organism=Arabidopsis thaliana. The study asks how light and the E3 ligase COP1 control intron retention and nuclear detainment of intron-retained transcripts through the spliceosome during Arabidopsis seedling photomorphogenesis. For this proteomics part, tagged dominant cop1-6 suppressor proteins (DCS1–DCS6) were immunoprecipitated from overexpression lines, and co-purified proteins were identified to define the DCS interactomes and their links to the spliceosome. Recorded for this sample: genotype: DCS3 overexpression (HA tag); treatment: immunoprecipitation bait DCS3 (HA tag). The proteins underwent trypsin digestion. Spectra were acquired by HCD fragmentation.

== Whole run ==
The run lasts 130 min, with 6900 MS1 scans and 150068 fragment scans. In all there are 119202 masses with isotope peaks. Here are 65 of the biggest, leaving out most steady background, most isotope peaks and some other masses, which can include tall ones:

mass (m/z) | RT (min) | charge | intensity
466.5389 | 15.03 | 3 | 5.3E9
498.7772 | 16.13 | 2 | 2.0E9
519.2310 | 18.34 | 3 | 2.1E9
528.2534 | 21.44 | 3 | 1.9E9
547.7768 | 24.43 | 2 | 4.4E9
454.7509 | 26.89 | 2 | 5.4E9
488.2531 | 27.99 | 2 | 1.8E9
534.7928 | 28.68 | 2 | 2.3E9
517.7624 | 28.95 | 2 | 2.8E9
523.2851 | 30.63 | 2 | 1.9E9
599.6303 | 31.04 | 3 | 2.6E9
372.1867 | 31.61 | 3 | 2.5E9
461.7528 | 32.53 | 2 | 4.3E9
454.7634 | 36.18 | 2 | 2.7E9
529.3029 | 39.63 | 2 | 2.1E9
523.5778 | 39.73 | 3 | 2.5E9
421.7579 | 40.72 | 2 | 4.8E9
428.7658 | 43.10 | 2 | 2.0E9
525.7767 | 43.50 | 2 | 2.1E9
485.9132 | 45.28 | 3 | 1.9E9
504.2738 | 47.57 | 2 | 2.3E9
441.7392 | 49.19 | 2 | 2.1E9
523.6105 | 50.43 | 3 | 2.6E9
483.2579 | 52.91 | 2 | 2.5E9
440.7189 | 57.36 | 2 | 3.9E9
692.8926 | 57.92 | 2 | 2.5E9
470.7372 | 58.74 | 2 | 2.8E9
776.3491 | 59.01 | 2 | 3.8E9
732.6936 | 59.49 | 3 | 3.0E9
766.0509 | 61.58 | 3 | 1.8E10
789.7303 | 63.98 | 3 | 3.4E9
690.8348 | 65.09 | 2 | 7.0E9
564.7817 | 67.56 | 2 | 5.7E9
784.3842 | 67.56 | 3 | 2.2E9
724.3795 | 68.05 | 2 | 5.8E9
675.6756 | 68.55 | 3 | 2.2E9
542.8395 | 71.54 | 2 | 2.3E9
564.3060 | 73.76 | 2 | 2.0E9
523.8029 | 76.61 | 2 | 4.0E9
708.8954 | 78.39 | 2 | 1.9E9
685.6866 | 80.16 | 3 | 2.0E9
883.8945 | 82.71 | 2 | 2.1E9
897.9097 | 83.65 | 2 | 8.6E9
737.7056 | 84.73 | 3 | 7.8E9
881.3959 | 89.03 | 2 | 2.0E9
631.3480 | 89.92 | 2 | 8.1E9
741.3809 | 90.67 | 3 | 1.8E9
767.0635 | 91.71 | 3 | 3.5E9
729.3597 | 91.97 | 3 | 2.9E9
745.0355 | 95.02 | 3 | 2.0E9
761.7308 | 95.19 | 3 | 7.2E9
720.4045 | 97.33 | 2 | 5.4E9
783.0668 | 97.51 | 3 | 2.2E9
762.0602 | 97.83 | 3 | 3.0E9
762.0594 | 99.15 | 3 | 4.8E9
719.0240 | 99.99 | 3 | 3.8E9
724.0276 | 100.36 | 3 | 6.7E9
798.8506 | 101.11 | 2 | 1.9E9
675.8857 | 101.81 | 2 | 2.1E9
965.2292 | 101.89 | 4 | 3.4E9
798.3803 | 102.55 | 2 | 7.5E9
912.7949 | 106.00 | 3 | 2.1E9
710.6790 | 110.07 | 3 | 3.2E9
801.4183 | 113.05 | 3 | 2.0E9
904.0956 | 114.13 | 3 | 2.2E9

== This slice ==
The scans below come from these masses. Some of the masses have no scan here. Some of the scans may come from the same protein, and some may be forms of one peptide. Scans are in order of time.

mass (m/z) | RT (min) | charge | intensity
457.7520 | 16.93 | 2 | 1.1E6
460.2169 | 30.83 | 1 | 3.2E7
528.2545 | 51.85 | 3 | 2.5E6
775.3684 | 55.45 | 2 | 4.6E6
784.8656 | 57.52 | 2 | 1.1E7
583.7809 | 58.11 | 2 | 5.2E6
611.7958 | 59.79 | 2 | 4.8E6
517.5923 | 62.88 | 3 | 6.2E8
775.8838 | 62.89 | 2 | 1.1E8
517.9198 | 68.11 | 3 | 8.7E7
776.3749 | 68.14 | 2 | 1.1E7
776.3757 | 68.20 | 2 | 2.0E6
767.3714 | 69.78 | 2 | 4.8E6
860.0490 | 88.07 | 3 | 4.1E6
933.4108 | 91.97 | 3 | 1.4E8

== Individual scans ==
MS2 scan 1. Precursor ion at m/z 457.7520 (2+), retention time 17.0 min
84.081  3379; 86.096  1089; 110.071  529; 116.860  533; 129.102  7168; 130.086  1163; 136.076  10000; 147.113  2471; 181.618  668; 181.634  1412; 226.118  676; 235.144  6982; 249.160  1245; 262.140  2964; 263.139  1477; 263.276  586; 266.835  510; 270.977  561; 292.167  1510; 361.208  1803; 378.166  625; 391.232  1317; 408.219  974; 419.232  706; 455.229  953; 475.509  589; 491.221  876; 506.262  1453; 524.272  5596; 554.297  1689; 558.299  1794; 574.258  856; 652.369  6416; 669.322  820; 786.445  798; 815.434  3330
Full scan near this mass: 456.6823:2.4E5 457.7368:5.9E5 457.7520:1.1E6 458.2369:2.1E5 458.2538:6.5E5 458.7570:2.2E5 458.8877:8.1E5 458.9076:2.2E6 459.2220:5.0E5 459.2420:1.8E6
Assigned peaks:
- y1 +K, 147.113
- y2 +D, 262.140
- y3 +V, 361.208
- y4 +Y, 524.272
- y5 +K, 652.369
- y6 +Y, 815.434
- y6^2, 408.219
- b2 +VY, 263.139
- b3 +K, 391.232
- b4 +Y, 554.297
- y1-H2O, 129.102
- y1-NH3, 130.086
- y4-H2O, 506.262
- a2, 235.144
- int. YK, 292.167
- int. YVD, 378.166
- int. YKY, 455.229
- imm(K-NH3), 84.081
- imm(Y), 136.076
What it could be:
  VYKYVDK: 99%
Protein: Photosystem II 10 kDa polypeptide, chloroplastic (PSBR, P27202)

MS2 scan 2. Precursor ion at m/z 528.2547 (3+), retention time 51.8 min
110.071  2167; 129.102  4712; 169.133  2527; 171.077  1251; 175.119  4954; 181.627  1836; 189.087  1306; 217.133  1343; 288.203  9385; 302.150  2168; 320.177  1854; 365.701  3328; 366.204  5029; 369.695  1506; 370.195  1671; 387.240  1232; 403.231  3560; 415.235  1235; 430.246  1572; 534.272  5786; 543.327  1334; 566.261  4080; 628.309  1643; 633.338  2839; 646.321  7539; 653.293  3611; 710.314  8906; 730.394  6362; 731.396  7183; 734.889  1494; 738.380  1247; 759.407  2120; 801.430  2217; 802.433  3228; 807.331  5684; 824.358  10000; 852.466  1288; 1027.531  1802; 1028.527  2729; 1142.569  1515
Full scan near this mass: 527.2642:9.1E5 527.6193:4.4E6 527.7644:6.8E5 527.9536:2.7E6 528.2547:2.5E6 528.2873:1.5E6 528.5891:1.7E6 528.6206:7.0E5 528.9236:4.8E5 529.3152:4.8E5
Assigned peaks:
- y1 +R, 175.119
- y2 +L, 288.203
- y3 +D, 403.231
- y4 +M[+31.9898], 566.261
- y5 +S, 653.293
- y6 +G, 710.314
- y7 +N, 824.358
- b6, 646.321
- b7 +I, 759.407
- y7-NH3, 807.331
- b6-H2O, 628.309
- a2, 189.087
- int. PFG, 302.150
- int. PFGI, 415.235
- int. KPFG, 430.246
What it could be:
  TDKPFGINGSM[+31.9898]DLR: 80%
  other: 20%
Protein: Photosystem II 10 kDa polypeptide, chloroplastic (PSBR, P27202), if the peptide is right

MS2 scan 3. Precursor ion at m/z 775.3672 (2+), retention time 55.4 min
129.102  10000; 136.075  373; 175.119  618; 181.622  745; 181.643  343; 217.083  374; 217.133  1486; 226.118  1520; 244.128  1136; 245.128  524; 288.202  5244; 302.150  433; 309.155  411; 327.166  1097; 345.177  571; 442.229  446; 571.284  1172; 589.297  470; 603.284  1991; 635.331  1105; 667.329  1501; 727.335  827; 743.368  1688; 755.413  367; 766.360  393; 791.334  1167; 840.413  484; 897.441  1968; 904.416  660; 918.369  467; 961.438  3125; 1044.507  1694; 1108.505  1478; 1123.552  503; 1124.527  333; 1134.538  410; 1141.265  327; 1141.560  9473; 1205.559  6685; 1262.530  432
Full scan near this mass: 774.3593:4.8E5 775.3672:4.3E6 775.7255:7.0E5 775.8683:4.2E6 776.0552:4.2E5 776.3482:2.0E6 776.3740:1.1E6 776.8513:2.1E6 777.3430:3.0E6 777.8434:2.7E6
Assigned peaks:
- y1 +R, 175.119
- y2 +L, 288.202
- y7, 791.334
- y8 +I, 904.416
- y9 +G, 961.438
- y10 +F, 1108.505
- y11 +P, 1205.559
- y11^2, 603.284
- y12^2 +K, 667.329
- b2 +TD, 217.083
- b3 +K, 345.177
- b4 +P, 442.229
- b5 +F, 589.297
- b12, 1262.530
- y7-CH4SO, 727.335
- y9-CH4SO, 897.441
- y10-CH4SO, 1044.507
- y11-CH4SO, 1141.560
- y12-CH4SO^2, 635.331
- b3-H2O, 327.166
- b5-H2O, 571.284
- prec-CH4SO^2, 743.368
- prec-H2O^2, 766.360
- int. PF-CO, 217.133
- int. DK, 244.128
- int. PF, 245.128
- int. PFG, 302.150
What it could be:
  TDKPFGIN[-17.0265]GSM[+15.9949]DLR: 70%
  other: 30%
Protein: Photosystem II 10 kDa polypeptide, chloroplastic (PSBR, P27202), if the peptide is right

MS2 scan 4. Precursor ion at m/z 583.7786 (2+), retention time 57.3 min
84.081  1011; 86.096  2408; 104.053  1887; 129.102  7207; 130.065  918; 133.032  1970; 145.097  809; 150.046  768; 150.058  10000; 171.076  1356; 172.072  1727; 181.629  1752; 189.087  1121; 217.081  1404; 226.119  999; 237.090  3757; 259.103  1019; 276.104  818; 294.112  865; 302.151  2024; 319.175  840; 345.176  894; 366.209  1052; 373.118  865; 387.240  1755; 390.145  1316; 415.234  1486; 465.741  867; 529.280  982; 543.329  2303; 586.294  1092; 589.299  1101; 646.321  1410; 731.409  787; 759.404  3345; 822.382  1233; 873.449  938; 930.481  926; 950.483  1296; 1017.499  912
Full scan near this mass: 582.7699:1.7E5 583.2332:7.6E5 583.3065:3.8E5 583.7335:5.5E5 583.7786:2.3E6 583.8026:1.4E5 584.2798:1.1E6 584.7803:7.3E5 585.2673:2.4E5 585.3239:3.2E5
Assigned peaks:
- y1 +M, 150.058
- y2 +S, 237.090
- y3 +G, 294.112
- y8, 822.382
- y9 +K, 950.483
- b2 +TD, 217.081
- b3 +K, 345.176
- b5 +PF, 589.299
- b6 +G, 646.321
- b7 +I, 759.404
- b8 +N, 873.449
- b9^2 +G, 465.741
- b10 +S, 1017.499
- y3-H2O, 276.104
- y4-H2O, 390.145
- a2, 189.087
- a7, 731.409
- int. NG, 172.072
- int. NGS, 259.103
- int. PFG, 302.151
- int. PFGI, 415.234
- int. PFGIN, 529.280
- int. PFGING, 586.294
- imm(K-NH3), 84.081
- imm(L/I), 86.096
- imm(M), 104.053
What it could be:
  TDKPFGINGSM: 99%
Protein: Photosystem II 10 kDa polypeptide, chloroplastic (PSBR, P27202)

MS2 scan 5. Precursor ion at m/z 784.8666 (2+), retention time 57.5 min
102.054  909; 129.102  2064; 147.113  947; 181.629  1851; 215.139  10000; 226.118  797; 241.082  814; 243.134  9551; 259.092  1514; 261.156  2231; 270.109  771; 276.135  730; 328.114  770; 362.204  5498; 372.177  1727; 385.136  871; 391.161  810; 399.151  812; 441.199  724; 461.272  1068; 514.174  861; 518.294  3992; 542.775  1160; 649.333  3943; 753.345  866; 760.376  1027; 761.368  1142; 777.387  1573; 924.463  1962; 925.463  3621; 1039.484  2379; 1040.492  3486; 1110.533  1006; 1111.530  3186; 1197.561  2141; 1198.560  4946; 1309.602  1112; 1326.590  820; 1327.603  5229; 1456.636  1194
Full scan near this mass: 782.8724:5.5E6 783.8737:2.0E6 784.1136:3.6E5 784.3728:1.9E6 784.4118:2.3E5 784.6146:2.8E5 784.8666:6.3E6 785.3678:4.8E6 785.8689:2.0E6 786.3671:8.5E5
Assigned peaks:
- y1 +K, 147.113
- y2 +N, 261.156
- y3 +T, 362.204
- y4 +V, 461.272
- y5 +G, 518.294
- y6 +M, 649.333
- y7 +Q, 777.387
- y8 +F, 924.463
- y9 +D, 1039.484
- y10 +A, 1110.533
- y11 +S, 1197.561
- y12 +E, 1326.590
- b2 +IE, 243.134
- b3 +E, 372.177
- y1-H2O, 129.102
- y7-NH3, 760.376
- b4-H2O, 441.199
- a2, 215.139
- int. EE-H2O, 241.082
- int. EE, 259.092
- int. FQ, 276.135
- int. DFQ, 391.161
- imm(E), 102.054
What it could be:
  IEESADFQMGVTNK: 99%
Protein: Probable elongation factor 1-gamma 2 (At1g57720, Q9FVT2)

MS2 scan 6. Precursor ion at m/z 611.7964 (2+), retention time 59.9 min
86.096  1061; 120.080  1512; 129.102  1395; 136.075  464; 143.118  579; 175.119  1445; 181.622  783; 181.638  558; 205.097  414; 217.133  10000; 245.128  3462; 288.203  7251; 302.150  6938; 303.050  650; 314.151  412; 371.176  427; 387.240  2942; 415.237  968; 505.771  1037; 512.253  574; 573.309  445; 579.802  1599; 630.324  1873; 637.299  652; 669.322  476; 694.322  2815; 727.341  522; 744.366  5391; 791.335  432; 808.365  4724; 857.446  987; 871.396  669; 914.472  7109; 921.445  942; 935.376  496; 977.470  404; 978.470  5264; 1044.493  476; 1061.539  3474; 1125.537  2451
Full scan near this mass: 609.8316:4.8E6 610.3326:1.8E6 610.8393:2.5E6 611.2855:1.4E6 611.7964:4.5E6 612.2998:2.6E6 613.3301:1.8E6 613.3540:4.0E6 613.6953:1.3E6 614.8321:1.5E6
Assigned peaks:
- y1 +R, 175.119
- y2 +L, 288.203
- y5 +SM[+15.9949]D, 637.299
- y6 +G, 694.322
- y7 +N, 808.365
- y8 +I, 921.445
- y9 +G, 978.470
- y10 +F, 1125.537
- b2 +PF, 245.128
- b3 +G, 302.150
- b4 +I, 415.237
- y6-CH4SO, 630.324
- y7-CH4SO, 744.366
- y7-NH3, 791.335
- y8-CH4SO, 857.446
- y9-CH4SO, 914.472
- y10-CH4SO, 1061.539
- b5-NH3, 512.253
- b9-CH4SO, 871.396
- a2, 217.133
- a4, 387.240
- prec-CH4SO^2, 579.802
- int. FG, 205.097
- imm(L/I), 86.096
- imm(F), 120.080
What it could be:
  PFGINGSM[+15.9949]DLR: 99%
Protein: Photosystem II 10 kDa polypeptide, chloroplastic (PSBR, P27202)

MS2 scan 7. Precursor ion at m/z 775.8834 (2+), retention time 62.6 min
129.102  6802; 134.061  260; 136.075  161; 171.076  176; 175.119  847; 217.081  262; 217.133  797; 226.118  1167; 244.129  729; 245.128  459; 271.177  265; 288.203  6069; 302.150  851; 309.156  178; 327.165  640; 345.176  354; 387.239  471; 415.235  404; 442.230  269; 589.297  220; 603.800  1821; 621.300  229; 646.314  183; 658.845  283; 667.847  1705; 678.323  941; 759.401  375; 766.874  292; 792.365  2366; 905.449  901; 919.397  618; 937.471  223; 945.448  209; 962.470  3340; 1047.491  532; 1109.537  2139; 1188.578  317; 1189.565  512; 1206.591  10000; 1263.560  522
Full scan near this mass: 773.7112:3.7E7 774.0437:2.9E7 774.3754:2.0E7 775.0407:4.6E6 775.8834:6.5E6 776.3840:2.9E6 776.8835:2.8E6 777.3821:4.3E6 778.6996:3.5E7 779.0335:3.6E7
Relative to scan 4, this peptide measures about 384.21 Da heavier. Recurring here: scan 4's b2, b3, b5, b6 and b7. Moved by the same mass: that scan's y2 to 621.300 (y5 here), y3 to 678.323 (y6 here), y8 to 1206.591 (y11 here).
Assigned peaks:
- y1 +R, 175.119
- y2 +L, 288.203
- y5 +SMD, 621.300
- y6 +G, 678.323
- y7 +N, 792.365
- y8 +I, 905.449
- y9 +G, 962.470
- y10 +F, 1109.537
- y11 +P, 1206.591
- y11^2, 603.800
- y12^2 +K, 667.847
- b2 +TD, 217.081
- b3 +K, 345.176
- b4 +P, 442.230
- b5 +F, 589.297
- b6 +G, 646.314
- b7 +I, 759.401
- b12, 1263.560
- y2-NH3, 271.177
- y9-NH3, 945.448
- y11-H2O, 1188.578
- y11-NH3, 1189.565
- y12-H2O^2, 658.845
- b3-H2O, 327.165
- prec-H2O^2, 766.874
- int. PF-CO, 217.133
- int. DK, 244.129
- int. PF, 245.128
- int. PFG, 302.150
- int. PFGI, 415.235
What it could be:
  TDKPFGINGSMDLR: 99%
Protein: Photosystem II 10 kDa polypeptide, chloroplastic (PSBR, P27202)

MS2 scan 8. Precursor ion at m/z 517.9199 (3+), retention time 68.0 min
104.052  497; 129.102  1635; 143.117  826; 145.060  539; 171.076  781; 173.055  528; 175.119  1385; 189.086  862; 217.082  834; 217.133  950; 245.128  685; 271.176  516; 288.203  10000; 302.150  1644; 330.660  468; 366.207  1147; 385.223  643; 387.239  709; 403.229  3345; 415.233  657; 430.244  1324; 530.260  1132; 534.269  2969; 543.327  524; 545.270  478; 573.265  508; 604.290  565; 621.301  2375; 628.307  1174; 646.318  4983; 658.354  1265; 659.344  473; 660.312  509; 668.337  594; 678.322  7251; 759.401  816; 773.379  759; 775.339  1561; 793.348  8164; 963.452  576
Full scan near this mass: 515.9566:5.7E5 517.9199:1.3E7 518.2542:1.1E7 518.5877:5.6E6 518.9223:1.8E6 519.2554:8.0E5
Relative to scan 7, this peptide measures about 0.99 Da heavier. Shared peaks include that scan's b2, b6, b7, y1, y2, y5 and y6. Moved by the same mass, divided by the ion's charge: that scan's y7 to 793.348, y9 to 963.452, y11^2 to 604.290, y12^2 to 668.337.
Assigned peaks:
- y1 +R, 175.119
- y2 +L, 288.203
- y3 +D, 403.229
- y4 +M, 534.269
- y5 +S, 621.301
- y6 +G, 678.322
- y7 +N[+0.9840], 793.348
- y9 +GI, 963.452
- y11^2 +PF, 604.290
- y12^2 +K, 668.337
- b2 +TD, 217.082
- b6, 646.318
- b7 +I, 759.401
- y2-NH3, 271.176
- y3-H2O, 385.223
- y5-H2O^2, 302.150
- y6-H2O, 660.312
- y6-H2O^2, 330.660
- y7-H2O, 775.339
- b6-H2O, 628.307
- a2, 189.086
- int. GS, 145.060
- int. N[+0.9840]G, 173.055
- int. PF-CO, 217.133
- int. PF, 245.128
- int. PFGI, 415.233
- int. KPFG, 430.244
- int. PFGIN[+0.9840], 530.260
- imm(M), 104.052
What it could be:
  TDKPFGIN[+0.9840]GSMDLR: 99%
Protein: Photosystem II 10 kDa polypeptide, chloroplastic (PSBR, P27202)

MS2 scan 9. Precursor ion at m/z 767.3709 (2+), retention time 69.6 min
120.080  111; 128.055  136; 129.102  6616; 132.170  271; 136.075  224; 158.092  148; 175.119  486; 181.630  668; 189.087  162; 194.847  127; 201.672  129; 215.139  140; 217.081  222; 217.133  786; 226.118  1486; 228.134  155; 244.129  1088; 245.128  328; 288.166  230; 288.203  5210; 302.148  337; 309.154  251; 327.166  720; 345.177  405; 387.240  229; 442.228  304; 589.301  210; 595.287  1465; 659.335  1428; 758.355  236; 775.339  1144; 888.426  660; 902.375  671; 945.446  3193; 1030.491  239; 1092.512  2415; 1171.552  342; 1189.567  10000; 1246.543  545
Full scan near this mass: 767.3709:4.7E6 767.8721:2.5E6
Relative to scan 7, the neutral mass is about 17.03 Da lighter. Shared peaks include that scan's b2, b3, b4, b5, y1 and y2. Shifted by that mass: that scan's b12 to 1246.543, y7 to 775.339, y8 to 888.426, y9 to 945.446, y10 to 1092.512.
Assigned peaks:
- y1 +R, 175.119
- y2 +L, 288.203
- y7, 775.339
- y8 +I, 888.426
- y9 +G, 945.446
- y10 +F, 1092.512
- y11 +P, 1189.567
- y11^2, 595.287
- y12^2 +K, 659.335
- b2 +TD, 217.081
- b3 +K, 345.177
- b4 +P, 442.228
- b5 +F, 589.301
- b12, 1246.543
- y1-NH3, 158.092
- y11-H2O, 1171.552
- b3-H2O, 327.166
- a2, 189.087
- int. PF-CO, 217.133
- int. DK, 244.129
- int. PF, 245.128
- int. PFG, 302.148
- imm(F), 120.080
What it could be:
  TDKPFGIN[-17.0265]GSMDLR: 70%
  other: 30%
Protein: Photosystem II 10 kDa polypeptide, chloroplastic (PSBR, P27202), if the peptide is right

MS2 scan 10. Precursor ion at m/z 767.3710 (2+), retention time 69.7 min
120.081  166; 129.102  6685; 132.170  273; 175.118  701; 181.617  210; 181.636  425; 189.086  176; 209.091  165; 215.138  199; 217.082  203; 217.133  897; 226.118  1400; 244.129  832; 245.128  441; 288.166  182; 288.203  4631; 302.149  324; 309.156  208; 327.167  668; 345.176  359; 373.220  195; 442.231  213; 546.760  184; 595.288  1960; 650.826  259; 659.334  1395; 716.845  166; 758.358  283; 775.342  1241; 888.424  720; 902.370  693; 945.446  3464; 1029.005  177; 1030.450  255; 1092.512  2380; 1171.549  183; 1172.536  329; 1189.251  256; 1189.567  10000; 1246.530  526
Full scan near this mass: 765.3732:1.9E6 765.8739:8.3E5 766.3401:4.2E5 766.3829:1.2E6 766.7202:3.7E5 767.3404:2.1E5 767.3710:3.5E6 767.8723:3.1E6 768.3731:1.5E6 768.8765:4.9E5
Compared with scan 7, this peptide measures about 17.02 Da lighter. The peaks in common include scan 7's b2, b3, b4, y1 and y2. Moved by the same mass: that scan's b12 to 1246.530, y7 to 775.342, y8 to 888.424, y9 to 945.446, y10 to 1092.512.
Assigned peaks:
- y1 +R, 175.118
- y2 +L, 288.203
- y7, 775.342
- y8 +I, 888.424
- y9 +G, 945.446
- y10 +F, 1092.512
- y10^2, 546.760
- y11 +P, 1189.567
- y11^2, 595.288
- y12^2 +K, 659.334
- y13^2 +D, 716.845
- b2 +TD, 217.082
- b3 +K, 345.176
- b4 +P, 442.231
- b12, 1246.530
- y11-H2O, 1171.549
- y11-NH3, 1172.536
- y12-NH3^2, 650.826
- b3-H2O, 327.167
- a2, 189.086
- int. PF-CO, 217.133
- int. DK, 244.129
- int. PF, 245.128
- int. PFG, 302.149
- int. KPF, 373.220
- imm(F), 120.081
What it could be:
  TDKPFGIN[-17.0265]GSMDLR: 70%
  other: 30%
Protein: Photosystem II 10 kDa polypeptide, chloroplastic (PSBR, P27202), if the peptide is right

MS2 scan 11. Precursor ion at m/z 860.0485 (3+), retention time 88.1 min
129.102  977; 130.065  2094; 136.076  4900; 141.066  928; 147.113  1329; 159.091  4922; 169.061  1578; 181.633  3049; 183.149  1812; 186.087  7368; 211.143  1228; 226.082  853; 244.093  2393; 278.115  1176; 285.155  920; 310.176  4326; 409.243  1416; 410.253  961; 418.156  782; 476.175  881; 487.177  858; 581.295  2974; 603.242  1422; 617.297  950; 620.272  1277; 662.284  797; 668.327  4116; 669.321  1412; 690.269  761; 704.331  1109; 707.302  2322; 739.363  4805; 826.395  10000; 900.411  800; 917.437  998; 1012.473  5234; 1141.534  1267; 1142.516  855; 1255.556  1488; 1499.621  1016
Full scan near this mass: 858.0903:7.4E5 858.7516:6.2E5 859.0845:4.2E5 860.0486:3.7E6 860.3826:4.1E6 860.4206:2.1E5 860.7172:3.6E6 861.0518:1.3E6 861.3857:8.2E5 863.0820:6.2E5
Assigned peaks:
- y1 +K, 147.113
- y2 +Y, 310.176
- y3 +V, 409.243
- y5 +GD, 581.295
- y6 +S, 668.327
- y7 +A, 739.363
- y8 +S, 826.395
- y9 +W, 1012.473
- y11 +NE, 1255.556
- b2 +AN, 186.087
- b3 +V, 285.155
- b6 +DGY, 620.272
- b7 +S, 707.302
- b9 +PI, 917.437
- y1-H2O, 129.102
- b2-NH3, 169.061
- b6-NH3, 603.242
- b7-NH3, 690.269
- b9-NH3, 900.411
- int. PI-CO, 183.149
- int. PI, 211.143
- int. NE-H2O, 226.082
- int. NE, 244.093
- int. YN, 278.115
- int. NENE, 487.177
- int. PIYNE, 617.297
- imm(Y), 136.076
- imm(W), 159.091
What it could be:
  ANVDGYSPIYNENEWSASGDVYK: 99%
Protein: Photosystem II 10 kDa polypeptide, chloroplastic (PSBR, P27202)

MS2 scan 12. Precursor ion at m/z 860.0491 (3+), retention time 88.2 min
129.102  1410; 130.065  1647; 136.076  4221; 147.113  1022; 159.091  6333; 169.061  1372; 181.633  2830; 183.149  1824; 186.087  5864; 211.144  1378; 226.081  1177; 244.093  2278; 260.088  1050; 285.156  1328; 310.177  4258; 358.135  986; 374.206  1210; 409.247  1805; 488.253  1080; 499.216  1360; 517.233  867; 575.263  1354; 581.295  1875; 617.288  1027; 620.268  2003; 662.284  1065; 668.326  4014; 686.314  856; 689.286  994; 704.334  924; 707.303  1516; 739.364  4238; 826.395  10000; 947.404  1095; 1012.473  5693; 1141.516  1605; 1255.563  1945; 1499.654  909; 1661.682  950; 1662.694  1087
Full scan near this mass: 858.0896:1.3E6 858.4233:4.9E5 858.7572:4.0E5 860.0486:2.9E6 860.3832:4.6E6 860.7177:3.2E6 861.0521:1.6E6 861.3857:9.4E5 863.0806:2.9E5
Same precursor as scan 11 and at about the same time. Recurring here: that scan's y2, y3, y5, y6, y7, y8, y9 and y11.
Assigned peaks:
- y1 +K, 147.113
- y2 +Y, 310.177
- y3 +V, 409.247
- y5 +GD, 581.295
- y6 +S, 668.326
- y7 +A, 739.364
- y8 +S, 826.395
- y9 +W, 1012.473
- y10 +E, 1141.516
- y11 +N, 1255.563
- b2 +AN, 186.087
- b3 +V, 285.156
- b6 +DGY, 620.268
- b7 +S, 707.303
- y1-H2O, 129.102
- b2-NH3, 169.061
- b7-H2O, 689.286
- int. PI-CO, 183.149
- int. PI, 211.144
- int. NE-H2O, 226.081
- int. NE, 244.093
- int. SGD, 260.088
- int. NEN, 358.135
- int. PIY, 374.206
- int. PIYN, 488.253
- imm(Y), 136.076
- imm(W), 159.091
What it could be:
  ANVDGYSPIYNENEWSASGDVYK: 99%
Protein: Photosystem II 10 kDa polypeptide, chloroplastic (PSBR, P27202)

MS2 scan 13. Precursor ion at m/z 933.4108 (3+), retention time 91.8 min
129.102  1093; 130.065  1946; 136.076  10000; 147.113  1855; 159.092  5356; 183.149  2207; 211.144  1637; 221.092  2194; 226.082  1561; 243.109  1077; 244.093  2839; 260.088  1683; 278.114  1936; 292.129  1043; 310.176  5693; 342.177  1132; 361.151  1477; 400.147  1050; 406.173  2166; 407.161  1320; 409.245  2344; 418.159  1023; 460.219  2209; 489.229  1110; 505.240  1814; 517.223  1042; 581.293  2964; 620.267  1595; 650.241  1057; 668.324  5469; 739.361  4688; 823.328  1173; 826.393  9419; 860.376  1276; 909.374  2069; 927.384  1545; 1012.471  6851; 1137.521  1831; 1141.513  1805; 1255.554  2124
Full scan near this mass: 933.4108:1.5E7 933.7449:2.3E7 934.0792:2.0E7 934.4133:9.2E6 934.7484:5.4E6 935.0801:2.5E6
Relative to scan 12, the neutral mass is about 220.09 Da heavier. Recurring here: that scan's y3, y5, y6, y7, y8, y9, y10 and y11. Shifted by that mass: that scan's b2 to 406.173 (b4 here), b3 to 505.240 (b5 here), b7 to 927.384 (b9 here).
Assigned peaks:
- y1 +K, 147.113
- y2 +Y, 310.176
- y3 +V, 409.245
- y5 +GD, 581.293
- y6 +S, 668.324
- y7 +A, 739.361
- y8 +S, 826.393
- y9 +W, 1012.471
- y10 +E, 1141.513
- y11 +N, 1255.554
- b2 +YG, 221.092
- b3 +A, 292.129
- b4 +N, 406.173
- b5 +V, 505.240
- b6 +D, 620.267
- b9 +GYS, 927.384
- b11 +PI, 1137.521
- y1-H2O, 129.102
- b8-NH3, 823.328
- b9-H2O, 909.374
- int. PI-CO, 183.149
- int. PI, 211.144
- int. NE-H2O, 226.082
- int. GAN, 243.109
- int. NE, 244.093
- int. SGD, 260.088
- int. YN, 278.114
- int. GANV, 342.177
- imm(Y), 136.076
- imm(W), 159.092
What it could be:
  YGANVDGYSPIYNENEWSASGDVYK: 99%
Protein: Photosystem II 10 kDa polypeptide, chloroplastic (PSBR, P27202)

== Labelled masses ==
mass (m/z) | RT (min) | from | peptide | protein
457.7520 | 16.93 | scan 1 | VYKYVDK | PSBR
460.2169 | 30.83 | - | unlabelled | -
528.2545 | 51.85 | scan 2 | TDKPFGINGSM[+31.9898]DLR (uncertain) | PSBR, if the peptide is right
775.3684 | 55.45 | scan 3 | TDKPFGIN[-17.0265]GSM[+15.9949]DLR (uncertain) | PSBR, if the peptide is right
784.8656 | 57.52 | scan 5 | IEESADFQMGVTNK | At1g57720
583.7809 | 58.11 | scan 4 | TDKPFGINGSM | PSBR
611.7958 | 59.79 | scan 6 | PFGINGSM[+15.9949]DLR | PSBR
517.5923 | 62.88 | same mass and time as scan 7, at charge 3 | TDKPFGINGSMDLR | PSBR
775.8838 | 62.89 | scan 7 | TDKPFGINGSMDLR | PSBR
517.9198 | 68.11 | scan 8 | TDKPFGIN[+0.9840]GSMDLR | PSBR
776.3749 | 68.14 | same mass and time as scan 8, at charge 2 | TDKPFGIN[+0.9840]GSMDLR | PSBR
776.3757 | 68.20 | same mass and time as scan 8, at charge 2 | TDKPFGIN[+0.9840]GSMDLR | PSBR
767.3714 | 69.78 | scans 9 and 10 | TDKPFGIN[-17.0265]GSMDLR (uncertain) | PSBR, if the peptide is right
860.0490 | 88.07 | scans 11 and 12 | ANVDGYSPIYNENEWSASGDVYK | PSBR
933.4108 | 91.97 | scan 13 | YGANVDGYSPIYNENEWSASGDVYK | PSBR

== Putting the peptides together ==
- Scans 1, 4, 6, 7, 8, 11, 12 and 13: 6 peptides of Photosystem II 10 kDa polypeptide, chloroplastic (PSBR, P27202). These scans cover residues 49-62 and 77-108 of its 140 residues. Scans 2, 3, 9 and 10 may belong here too.